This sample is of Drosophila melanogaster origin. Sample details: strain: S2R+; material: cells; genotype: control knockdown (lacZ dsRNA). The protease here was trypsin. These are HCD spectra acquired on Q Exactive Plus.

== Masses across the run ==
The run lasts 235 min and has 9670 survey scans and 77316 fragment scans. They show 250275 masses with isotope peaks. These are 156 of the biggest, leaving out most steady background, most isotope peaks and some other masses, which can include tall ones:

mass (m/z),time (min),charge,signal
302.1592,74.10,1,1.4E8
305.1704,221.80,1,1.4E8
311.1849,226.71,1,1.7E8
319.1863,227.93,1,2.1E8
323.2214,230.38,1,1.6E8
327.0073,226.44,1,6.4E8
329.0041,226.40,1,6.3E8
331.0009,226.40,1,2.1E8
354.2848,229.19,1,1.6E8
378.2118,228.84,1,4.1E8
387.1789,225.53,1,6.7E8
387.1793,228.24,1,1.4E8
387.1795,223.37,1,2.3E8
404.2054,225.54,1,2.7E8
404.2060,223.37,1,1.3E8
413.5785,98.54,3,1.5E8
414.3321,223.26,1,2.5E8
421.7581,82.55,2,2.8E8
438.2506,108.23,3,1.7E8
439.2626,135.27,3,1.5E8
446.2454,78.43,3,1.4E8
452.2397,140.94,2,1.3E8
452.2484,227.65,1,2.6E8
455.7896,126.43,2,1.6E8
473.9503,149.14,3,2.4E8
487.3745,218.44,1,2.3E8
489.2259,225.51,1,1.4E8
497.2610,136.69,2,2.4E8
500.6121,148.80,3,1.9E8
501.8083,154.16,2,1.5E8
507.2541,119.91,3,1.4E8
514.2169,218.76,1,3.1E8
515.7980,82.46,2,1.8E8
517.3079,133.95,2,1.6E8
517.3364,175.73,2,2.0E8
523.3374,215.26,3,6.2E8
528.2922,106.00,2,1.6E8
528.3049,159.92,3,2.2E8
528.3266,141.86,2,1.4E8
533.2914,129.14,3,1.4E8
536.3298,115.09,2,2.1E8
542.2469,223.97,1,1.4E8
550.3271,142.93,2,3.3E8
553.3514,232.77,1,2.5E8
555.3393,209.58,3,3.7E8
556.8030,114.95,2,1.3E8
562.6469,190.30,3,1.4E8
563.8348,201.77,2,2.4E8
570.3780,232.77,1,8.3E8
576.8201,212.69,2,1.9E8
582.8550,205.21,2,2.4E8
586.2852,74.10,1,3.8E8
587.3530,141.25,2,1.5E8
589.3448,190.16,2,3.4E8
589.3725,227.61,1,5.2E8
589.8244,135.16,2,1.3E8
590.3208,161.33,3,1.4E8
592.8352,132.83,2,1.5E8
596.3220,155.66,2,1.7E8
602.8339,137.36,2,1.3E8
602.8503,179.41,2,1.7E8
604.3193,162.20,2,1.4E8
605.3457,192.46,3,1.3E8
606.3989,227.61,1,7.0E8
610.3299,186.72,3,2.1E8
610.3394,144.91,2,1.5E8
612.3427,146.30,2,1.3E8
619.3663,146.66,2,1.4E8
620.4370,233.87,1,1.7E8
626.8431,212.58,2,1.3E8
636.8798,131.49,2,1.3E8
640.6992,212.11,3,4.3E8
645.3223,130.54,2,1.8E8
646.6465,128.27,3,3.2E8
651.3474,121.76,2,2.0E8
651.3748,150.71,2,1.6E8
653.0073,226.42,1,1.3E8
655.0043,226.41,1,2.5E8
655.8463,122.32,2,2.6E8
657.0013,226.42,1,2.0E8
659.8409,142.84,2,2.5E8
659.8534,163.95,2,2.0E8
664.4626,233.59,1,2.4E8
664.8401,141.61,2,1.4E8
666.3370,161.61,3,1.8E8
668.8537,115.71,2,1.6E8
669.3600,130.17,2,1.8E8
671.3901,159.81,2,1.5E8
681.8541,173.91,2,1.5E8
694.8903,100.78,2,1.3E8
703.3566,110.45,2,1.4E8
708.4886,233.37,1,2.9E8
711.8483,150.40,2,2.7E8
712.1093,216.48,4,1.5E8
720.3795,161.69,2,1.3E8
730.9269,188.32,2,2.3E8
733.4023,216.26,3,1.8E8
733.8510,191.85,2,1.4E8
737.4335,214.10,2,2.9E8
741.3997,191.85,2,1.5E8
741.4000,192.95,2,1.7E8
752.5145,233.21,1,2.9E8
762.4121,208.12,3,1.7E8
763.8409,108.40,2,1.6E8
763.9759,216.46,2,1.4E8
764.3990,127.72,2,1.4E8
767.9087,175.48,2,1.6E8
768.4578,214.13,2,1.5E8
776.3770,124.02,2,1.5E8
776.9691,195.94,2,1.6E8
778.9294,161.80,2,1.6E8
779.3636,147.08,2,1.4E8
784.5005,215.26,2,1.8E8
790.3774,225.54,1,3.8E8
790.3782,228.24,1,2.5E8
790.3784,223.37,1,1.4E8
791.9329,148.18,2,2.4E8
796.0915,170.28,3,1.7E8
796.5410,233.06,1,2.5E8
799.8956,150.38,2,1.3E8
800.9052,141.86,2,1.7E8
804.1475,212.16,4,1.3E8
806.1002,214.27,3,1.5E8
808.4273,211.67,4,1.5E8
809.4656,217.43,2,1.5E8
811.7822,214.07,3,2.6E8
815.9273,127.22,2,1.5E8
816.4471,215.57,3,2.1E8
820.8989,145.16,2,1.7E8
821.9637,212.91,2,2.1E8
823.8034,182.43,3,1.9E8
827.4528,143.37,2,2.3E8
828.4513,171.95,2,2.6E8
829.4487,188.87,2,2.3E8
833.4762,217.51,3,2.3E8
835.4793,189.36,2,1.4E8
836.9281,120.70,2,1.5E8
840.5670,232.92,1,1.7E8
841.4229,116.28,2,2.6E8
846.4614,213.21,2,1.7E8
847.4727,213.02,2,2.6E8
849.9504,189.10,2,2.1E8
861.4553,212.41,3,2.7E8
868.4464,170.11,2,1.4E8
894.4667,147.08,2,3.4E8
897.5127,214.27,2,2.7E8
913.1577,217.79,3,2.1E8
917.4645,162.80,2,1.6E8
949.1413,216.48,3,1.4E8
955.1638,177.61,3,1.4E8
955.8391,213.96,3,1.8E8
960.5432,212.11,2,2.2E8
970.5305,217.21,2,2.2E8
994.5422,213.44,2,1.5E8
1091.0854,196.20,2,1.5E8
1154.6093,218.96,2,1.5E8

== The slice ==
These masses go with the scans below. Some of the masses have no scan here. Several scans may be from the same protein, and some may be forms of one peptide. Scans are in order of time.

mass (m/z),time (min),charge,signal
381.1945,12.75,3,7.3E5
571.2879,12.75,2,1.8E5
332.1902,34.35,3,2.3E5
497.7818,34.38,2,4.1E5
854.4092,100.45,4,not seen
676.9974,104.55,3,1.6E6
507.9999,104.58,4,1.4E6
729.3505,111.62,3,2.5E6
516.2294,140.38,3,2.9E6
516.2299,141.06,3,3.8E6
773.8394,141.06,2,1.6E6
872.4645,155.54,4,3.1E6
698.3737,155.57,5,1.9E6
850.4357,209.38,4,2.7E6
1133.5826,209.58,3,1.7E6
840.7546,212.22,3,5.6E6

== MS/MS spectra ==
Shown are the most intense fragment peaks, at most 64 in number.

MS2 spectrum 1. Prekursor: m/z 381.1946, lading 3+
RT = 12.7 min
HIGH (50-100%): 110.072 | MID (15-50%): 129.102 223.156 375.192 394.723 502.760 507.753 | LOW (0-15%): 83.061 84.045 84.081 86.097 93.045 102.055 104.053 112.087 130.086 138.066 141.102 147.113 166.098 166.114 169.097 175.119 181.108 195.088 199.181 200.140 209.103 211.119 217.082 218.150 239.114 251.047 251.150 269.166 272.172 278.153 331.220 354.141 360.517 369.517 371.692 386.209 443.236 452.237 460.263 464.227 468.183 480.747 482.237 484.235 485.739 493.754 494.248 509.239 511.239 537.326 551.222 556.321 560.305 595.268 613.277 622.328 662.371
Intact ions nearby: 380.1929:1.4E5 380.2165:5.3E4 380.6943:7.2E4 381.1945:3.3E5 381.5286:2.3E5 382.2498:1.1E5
Potential peptides:
1. HTDNTLERR: 99%
Fragment ions:
84.045 → imm. E-H2O
86.097 → imm. L/I
102.055 → imm. E
110.072 → imm. H
112.087 → imm. R-NH3
166.114 → y2++
175.119 → y1
211.119 → a2
217.082 → int(TD)
239.114 → b2
331.220 → y2
354.141 → b3
375.192 → parent-H2O+++
386.209 → y6-NH3++
394.723 → y6++
443.236 → y3-NH3
452.237 → y7++
460.263 → y3
468.183 → b4
484.235 → b8++
493.754 → y8-H2O++
494.248 → y8-NH3++
502.760 → y8++
551.222 → b5-H2O
556.321 → y4-NH3

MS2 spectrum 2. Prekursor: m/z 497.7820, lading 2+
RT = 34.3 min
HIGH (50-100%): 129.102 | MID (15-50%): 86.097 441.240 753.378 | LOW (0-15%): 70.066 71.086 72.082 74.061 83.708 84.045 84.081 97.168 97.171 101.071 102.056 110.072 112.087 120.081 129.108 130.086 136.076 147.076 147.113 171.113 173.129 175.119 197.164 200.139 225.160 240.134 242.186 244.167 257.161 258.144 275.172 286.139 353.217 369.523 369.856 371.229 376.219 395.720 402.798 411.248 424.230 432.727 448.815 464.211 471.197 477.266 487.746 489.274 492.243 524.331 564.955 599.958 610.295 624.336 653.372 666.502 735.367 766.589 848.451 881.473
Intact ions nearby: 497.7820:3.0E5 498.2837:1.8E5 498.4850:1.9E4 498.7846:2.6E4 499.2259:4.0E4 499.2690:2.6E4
Potential peptides:
1. LKEFTTQK: 99%
Fragment ions:
74.061 → imm. T
84.045 → imm. E-H2O
84.081 → imm. K-NH3
86.097 → imm. L/I
101.071 → imm. Q
102.056 → imm. E
120.081 → imm. F
129.102 → y1-H2O
130.086 → y1-NH3
147.113 → y1
225.160 → b2-NH3
242.186 → b2
257.161 → y2-H2O
258.144 → y2-NH3
275.172 → y2
353.217 → b3-H2O
371.229 → b3
376.219 → y3
432.727 → y7-NH3++
441.240 → y7++
477.266 → y4
489.274 → parent-NH3++
624.336 → y5
735.367 → y6-H2O
753.378 → y6
848.451 → b7
881.473 → y7

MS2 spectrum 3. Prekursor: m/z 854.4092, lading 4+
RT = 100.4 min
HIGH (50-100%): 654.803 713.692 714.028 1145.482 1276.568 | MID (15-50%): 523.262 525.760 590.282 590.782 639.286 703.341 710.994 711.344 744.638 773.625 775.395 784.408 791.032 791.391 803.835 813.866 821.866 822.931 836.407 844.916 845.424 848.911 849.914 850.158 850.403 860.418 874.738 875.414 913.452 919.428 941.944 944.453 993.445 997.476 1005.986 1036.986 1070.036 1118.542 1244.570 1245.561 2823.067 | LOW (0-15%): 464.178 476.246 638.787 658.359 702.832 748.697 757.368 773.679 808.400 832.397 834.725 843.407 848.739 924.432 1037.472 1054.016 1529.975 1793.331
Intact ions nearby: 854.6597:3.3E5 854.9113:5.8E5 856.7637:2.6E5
Potential peptides:
1. IRQEWAEHEELFQGEKKPADSDSLDNQSK: 99%
Fragment ions:
476.246 → y4
525.760 → b8++
590.282 → b9++
590.782 → b9++ isotope
638.787 → y12++
654.803 → b10++
702.832 → y13++
711.344 → b11++
713.692 → b17+++
714.028 → b17+++ isotope
784.408 → b6
791.391 → y7
834.725 → y22+++
848.911 → b13++
849.914 → parent-H2O++++
850.158 → parent-NH3++++
850.403 → parent-NH3++++ isotope
875.414 → b22+++
913.452 → b7
941.944 → b15++
993.445 → y9
997.476 → y18++
1005.986 → b16++
1054.016 → y19++
1070.036 → b17++
1276.568 → y12

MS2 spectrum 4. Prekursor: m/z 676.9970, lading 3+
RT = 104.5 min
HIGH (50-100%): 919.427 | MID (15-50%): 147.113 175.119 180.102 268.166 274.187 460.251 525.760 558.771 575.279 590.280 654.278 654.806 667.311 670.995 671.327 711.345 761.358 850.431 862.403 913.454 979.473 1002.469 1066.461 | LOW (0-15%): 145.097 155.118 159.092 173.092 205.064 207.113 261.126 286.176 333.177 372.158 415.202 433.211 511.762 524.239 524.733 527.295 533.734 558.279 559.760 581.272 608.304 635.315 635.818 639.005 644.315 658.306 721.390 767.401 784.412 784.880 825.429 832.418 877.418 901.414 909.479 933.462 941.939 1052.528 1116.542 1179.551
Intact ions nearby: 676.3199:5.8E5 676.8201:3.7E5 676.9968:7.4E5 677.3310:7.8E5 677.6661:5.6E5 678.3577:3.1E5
Relative to scan 3, the neutral mass is about 1385.64 Da lighter. The peaks in common include scan 3's b6, b7, b8++, b9++, b10++, b11++ and b15++.
Potential peptides:
1. IRQEWAEHEELFQGEK: 99%
Fragment ions:
147.113 → y1
159.092 → imm. W
333.177 → y3
525.760 → b8++
527.295 → b4
558.771 → y9++
581.272 → b9-H2O++
590.280 → b9++
608.304 → y5
654.806 → b10++
670.995 → parent-H2O+++
671.327 → parent-NH3+++
711.345 → b11++
721.390 → y6
784.412 → b6
784.880 → b12++
832.418 → y7-H2O
850.431 → y7
877.418 → b14++
913.454 → b7
941.939 → b15++
979.473 → y8
1116.542 → y9
1179.551 → b9
Looks chimeric with: ATLM[Oxidation]GTWDGEVR, 2+, precursor 676.32. Ions: b2 173.092, y1 175.119, y2 274.187, b3 286.176, b4 433.211, y4 460.251, y5 575.279, y6 761.358, y7 862.403, y8 919.427, y9 1066.461

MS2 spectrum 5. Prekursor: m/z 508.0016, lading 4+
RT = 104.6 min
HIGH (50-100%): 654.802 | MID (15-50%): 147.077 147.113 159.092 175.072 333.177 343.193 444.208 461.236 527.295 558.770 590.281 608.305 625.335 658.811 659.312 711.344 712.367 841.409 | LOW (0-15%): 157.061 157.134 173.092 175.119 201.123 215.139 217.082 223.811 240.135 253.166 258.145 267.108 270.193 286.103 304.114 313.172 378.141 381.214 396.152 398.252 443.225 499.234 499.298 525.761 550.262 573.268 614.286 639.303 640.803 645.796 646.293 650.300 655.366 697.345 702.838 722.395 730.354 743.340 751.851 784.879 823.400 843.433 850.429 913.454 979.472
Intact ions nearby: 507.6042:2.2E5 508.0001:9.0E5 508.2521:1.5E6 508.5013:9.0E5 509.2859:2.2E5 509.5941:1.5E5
Same neutral mass as scan 4, at another charge and at about the same time. Recurring here: that scan's b11++, b12++, y1, y3, y5, y7, y8 and y9++.
Potential peptides:
1. IRQEWAEHEELFQGEK: 99%
Fragment ions:
147.113 → y1
159.092 → imm. W
253.166 → b2-NH3
258.145 → y2-H2O
267.108 → int(EH)
270.193 → b2
333.177 → y3
378.141 → int(EHE-H2O)
396.152 → int(EHE)
398.252 → b3
443.225 → y4-H2O
444.208 → y4-NH3
461.236 → y4
499.298 → a4
525.761 → b8++
527.295 → b4
550.262 → y9-NH3++
558.770 → y9++
590.281 → b9++
608.305 → y5
614.286 → y10-H2O++
639.303 → y15+++
645.796 → b10-H2O++
646.293 → b10-NH3++
650.300 → y11-NH3++
654.802 → b10++
658.811 → y11++
659.312 → y11++ isotope
702.838 → b11-NH3++
711.344 → b11++
743.340 → y12-NH3++
751.851 → y12++
784.879 → b12++
850.429 → y7
913.454 → b7
979.472 → y8
Looks chimeric with: SSESPFSFK, 2+, precursor 508.24. Ions: b2 175.072, b3 304.114, y3 381.214, y5 625.335, y6 712.367, y7 841.409

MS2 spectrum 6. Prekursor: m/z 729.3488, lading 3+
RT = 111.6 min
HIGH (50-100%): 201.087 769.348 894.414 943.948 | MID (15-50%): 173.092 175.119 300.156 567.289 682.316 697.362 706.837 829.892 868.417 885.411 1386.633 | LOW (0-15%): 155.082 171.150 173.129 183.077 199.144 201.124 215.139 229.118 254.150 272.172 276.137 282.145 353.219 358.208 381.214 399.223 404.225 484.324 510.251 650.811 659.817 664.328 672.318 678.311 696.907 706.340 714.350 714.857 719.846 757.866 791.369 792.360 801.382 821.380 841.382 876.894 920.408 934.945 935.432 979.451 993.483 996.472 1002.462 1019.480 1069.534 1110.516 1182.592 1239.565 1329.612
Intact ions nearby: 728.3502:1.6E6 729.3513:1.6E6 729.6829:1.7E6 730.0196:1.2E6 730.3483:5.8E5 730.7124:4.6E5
Potential peptides:
1. EAVVEGSKFENQVSDYTQR: 99%
Fragment ions:
171.150 → int(VV-CO)
173.092 → a2
175.119 → y1
183.077 → b2-H2O
199.144 → int(VV)
201.087 → b2
201.124 → int(VE-CO)
229.118 → int(VE)
282.145 → b3-H2O
300.156 → b3
381.214 → b4-H2O
399.223 → b4
404.225 → y3
510.251 → b5-H2O
567.289 → y4
650.811 → b12-H2O++
659.817 → b12++
672.318 → b7
682.316 → y5
757.866 → y12++
769.348 → y6
801.382 → y13++
821.380 → y14-NH3++
829.892 → y14++
868.417 → y7
885.411 → y15-H2O++
894.414 → y15++
934.945 → y16-H2O++
935.432 → y16-NH3++
943.948 → y16++
979.451 → y8-NH3
993.483 → y17++
996.472 → y8
1110.516 → y9
1239.565 → y10
1386.633 → y11

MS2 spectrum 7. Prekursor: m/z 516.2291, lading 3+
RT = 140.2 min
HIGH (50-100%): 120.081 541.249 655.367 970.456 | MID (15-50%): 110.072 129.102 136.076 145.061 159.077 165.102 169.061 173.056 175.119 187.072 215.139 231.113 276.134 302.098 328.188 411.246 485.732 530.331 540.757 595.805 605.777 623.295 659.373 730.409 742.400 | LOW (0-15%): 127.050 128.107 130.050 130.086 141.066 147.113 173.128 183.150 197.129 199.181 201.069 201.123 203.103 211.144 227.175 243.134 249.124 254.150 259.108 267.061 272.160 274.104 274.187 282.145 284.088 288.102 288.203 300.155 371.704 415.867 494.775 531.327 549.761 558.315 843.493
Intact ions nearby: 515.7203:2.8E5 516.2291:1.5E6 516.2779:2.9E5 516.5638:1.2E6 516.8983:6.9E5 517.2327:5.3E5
Potential peptides:
1. DGEFQC[Nethylmaleimide]SPFHVR: 99%
Fragment ions:
110.072 → imm. H
120.081 → imm. F
145.061 → a2
159.077 → int(GE-CO)
169.061 → int(GE-H2O)
173.056 → b2
175.119 → y1
187.072 → int(GE)
274.104 → a3
274.187 → y2
276.134 → int(FQ)
284.088 → b3-H2O
302.098 → b3
328.188 → y5++
371.704 → y6++
411.246 → y3
415.867 → y9+++
485.732 → y7++
540.757 → y8-H2O++
541.249 → y8-NH3++
549.761 → y8++
558.315 → y4
623.295 → y9++
655.367 → y5
742.400 → y6
970.456 → y7

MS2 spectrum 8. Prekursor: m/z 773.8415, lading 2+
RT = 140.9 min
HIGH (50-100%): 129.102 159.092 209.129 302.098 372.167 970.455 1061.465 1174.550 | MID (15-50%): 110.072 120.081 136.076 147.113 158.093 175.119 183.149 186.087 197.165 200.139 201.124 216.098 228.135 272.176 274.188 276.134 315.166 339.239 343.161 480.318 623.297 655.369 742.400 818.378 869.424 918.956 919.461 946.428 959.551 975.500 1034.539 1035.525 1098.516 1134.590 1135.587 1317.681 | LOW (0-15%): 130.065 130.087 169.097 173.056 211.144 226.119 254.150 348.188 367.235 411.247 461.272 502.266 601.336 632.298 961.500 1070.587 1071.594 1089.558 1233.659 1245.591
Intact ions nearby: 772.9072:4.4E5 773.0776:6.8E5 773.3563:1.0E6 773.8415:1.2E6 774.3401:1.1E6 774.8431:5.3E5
The same neutral mass as scan 7, at another charge. Shared peaks include that scan's b3, y1, y2, y3, y5, y6, y7 and y9++.
Potential peptides:
1. DGEFQC[Nethylmaleimide]SPFHVR: 99%
Fragment ions:
110.072 → imm. H
120.081 → imm. F
158.093 → y1-NH3
173.056 → b2
175.119 → y1
274.188 → y2
302.098 → b3
411.247 → y3
623.297 → y9++
655.369 → y5
742.400 → y6
970.455 → y7
1098.516 → y8
1245.591 → y9
Looks chimeric with: SQVVVQNFEASLAR, 2+, precursor 774.41. Ions: b2 216.098, b3 315.166, y9 1035.525, y10 1134.590, y11 1233.659

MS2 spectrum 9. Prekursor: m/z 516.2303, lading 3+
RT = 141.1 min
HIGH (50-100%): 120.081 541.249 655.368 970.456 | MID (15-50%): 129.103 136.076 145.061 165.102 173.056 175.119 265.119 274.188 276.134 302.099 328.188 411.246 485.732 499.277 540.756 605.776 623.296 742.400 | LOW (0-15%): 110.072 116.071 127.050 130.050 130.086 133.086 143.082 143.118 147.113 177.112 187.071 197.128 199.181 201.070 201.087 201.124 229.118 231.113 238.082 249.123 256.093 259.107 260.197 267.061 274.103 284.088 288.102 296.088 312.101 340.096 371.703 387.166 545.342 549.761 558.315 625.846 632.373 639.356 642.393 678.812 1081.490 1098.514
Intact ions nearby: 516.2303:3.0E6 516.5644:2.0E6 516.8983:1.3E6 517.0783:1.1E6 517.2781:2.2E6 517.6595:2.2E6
The same neutral mass as scan 8, in a different charge state and at about the same time. The peaks in common include that scan's y1, y2, y3, y5, y6, y7, y8 and y9++.
Potential peptides:
1. DGEFQC[Nethylmaleimide]SPFHVR: 99%
Fragment ions:
110.072 → imm. H
120.081 → imm. F
145.061 → a2
173.056 → b2
175.119 → y1
187.071 → int(GE)
274.103 → a3
274.188 → y2
276.134 → int(FQ)
284.088 → b3-H2O
302.099 → b3
328.188 → y5++
371.703 → y6++
411.246 → y3
485.732 → y7++
540.756 → y8-H2O++
541.249 → y8-NH3++
549.761 → y8++
558.315 → y4
623.296 → y9++
655.368 → y5
678.812 → y10-H2O++
742.400 → y6
970.456 → y7
1081.490 → y8-NH3
1098.514 → y8

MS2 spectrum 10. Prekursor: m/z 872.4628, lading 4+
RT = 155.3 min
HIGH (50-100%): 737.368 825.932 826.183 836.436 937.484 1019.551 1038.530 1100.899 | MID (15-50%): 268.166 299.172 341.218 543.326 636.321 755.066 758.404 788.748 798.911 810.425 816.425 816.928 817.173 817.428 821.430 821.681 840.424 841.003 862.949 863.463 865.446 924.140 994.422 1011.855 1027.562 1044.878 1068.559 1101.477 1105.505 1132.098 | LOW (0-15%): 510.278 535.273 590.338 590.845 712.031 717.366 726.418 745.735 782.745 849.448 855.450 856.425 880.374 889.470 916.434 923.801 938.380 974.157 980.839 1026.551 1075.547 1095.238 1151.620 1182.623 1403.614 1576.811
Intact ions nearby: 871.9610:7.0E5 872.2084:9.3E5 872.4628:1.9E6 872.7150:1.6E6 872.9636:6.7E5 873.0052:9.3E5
Potential peptides:
1. AIPAVIEDTEKEKDQIKPDVNLTTVTTSEATK as its M+2 isotope: 90%
Fragment ions:
268.166 → int(PAV)
535.273 → y5
636.321 → y6
737.368 → y7
825.932 → y30++++
826.183 → y30++++ isotope
836.436 → y8
937.484 → y9
974.157 → y26+++
1011.855 → y27+++
1038.530 → y10
1044.878 → y28+++
1068.559 → y29+++
1100.899 → y30+++
1151.620 → y11
1576.811 → y15

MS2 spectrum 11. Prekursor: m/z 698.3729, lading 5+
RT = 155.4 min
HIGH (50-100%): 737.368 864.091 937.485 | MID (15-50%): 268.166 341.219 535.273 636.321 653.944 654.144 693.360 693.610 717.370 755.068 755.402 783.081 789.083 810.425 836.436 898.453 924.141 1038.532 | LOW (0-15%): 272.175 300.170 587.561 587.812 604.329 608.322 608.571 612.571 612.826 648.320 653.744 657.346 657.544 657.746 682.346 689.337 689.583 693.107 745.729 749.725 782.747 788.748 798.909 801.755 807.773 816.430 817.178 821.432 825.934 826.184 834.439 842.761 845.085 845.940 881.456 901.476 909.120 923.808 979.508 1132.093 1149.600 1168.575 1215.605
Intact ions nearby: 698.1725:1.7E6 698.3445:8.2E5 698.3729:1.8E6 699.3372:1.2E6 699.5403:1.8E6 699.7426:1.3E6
Potential peptides:
1. AIPAVIEDTEKEKDQIKPDVNLTTVTTSEATK as its M+3 isotope: 60%
Fragment ions:
268.166 → int(PAV)
535.273 → y5
636.321 → y6
737.368 → y7
836.436 → y8
937.485 → y9
1038.532 → y10

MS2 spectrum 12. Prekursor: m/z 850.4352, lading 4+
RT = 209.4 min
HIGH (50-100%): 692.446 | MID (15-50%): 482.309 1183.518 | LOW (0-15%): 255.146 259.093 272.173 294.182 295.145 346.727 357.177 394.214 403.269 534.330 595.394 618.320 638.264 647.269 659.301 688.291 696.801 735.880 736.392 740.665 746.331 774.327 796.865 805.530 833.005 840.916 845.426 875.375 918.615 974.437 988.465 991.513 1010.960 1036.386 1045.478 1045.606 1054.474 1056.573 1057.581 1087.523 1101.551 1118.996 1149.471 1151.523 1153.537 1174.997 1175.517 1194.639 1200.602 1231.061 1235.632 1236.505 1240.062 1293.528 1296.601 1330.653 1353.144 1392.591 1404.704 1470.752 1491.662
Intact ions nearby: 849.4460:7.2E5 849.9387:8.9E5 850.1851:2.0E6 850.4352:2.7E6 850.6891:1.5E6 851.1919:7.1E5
Potential peptides:
1. DKANDTM[Oxidation]EDISGVVTDKNASEELLLPLPLPR as its M+2 isotope: 99%
Fragment ions:
255.146 → y2-NH3
259.093 → int(EE)
272.173 → y2
346.727 → y6++
403.269 → y7++
482.309 → y4
595.394 → y5
638.264 → b12-H2O++
647.269 → b12++
688.291 → b13-NH3++
692.446 → y6
696.801 → b13++
746.331 → b14++
796.865 → b15++
805.530 → y7
845.426 → parent-H2O++++
918.615 → y8
1010.960 → b19++
1036.386 → b9
1045.478 → b20-H2O++
1054.474 → b20++
1118.996 → b21++
1149.471 → b10
1174.997 → b22-NH3++
1183.518 → b22++
1231.061 → b23-H2O++
1236.505 → b11
1240.062 → b23++
1293.528 → b12
1296.601 → b24++
1353.144 → b25++
1392.591 → b13
1491.662 → b14

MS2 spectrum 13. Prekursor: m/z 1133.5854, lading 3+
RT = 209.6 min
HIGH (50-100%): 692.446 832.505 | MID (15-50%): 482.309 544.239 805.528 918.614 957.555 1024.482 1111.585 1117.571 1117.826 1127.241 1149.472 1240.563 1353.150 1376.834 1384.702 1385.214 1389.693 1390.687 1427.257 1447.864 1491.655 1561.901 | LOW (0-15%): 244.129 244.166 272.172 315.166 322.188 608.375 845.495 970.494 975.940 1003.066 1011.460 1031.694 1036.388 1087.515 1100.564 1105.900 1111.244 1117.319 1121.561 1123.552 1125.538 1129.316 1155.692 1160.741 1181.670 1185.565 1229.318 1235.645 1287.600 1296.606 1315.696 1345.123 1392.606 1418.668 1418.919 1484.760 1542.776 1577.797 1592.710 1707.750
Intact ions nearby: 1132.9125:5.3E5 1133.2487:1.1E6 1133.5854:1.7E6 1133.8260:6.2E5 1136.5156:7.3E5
Potential peptides:
1. DKANDTM[Oxidation]EDISGVVTDKNASEELLLPLPLPR as its M+2 isotope: 99%
Fragment ions:
244.129 → b2
272.172 → y2
315.166 → b3
482.309 → y4
544.239 → b5
692.446 → y6
805.528 → y7
845.495 → y15++
918.614 → y8
1003.066 → y18++
1031.694 → y9
1036.388 → b9
1111.585 → parent-CH4SO+++
1127.241 → parent-NH3+++
1149.472 → b10
1160.741 → y10
1287.600 → b24-H2O++
1296.606 → b24++
1353.150 → b25++
1376.834 → y12
1392.606 → b13
1427.257 → y26++
1447.864 → y13
1484.760 → y27++
1491.655 → b14
1561.901 → y14
1592.710 → b15
1707.750 → b16

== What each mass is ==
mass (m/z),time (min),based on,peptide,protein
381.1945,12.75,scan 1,HTDNTLERR,Lpin
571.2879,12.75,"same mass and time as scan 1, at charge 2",HTDNTLERR,Lpin
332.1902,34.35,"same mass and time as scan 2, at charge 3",LKEFTTQK,Lpin
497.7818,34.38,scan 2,LKEFTTQK,Lpin
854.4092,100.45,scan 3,IRQEWAEHEELFQGEKKPADSDSLDNQSK,Lpin
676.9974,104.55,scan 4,IRQEWAEHEELFQGEK,Lpin
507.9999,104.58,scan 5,IRQEWAEHEELFQGEK,Lpin
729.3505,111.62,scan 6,EAVVEGSKFENQVSDYTQR,Lpin
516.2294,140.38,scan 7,DGEFQC[Nethylmaleimide]SPFHVR,Lpin
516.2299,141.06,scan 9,DGEFQC[Nethylmaleimide]SPFHVR,Lpin
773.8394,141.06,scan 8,DGEFQC[Nethylmaleimide]SPFHVR,Lpin
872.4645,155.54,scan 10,AIPAVIEDTEKEKDQIKPDVNLTTVTTSEATK as its M+2 isotope,Lpin
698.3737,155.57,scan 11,AIPAVIEDTEKEKDQIKPDVNLTTVTTSEATK as its M+3 isotope (uncertain),"Lpin, if the peptide is right"
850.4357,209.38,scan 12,DKANDTM[Oxidation]EDISGVVTDKNASEELLLPLPLPR as its M+2 isotope,Lpin
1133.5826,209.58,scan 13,DKANDTM[Oxidation]EDISGVVTDKNASEELLLPLPLPR as its M+2 isotope,Lpin
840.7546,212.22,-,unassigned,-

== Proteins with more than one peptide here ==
- Scans 1, 2, 3, 4, 5, 6, 7, 8, 9, 10, 12 and 13: 8 peptides of phosphatidate phosphatase (Lpin, Q8SXP0). These scans cover residues 36-47, 114-144, 157-175, 177-185, 191-227 and 237-268 of its 1089 residues. Scan 11 may belong here too.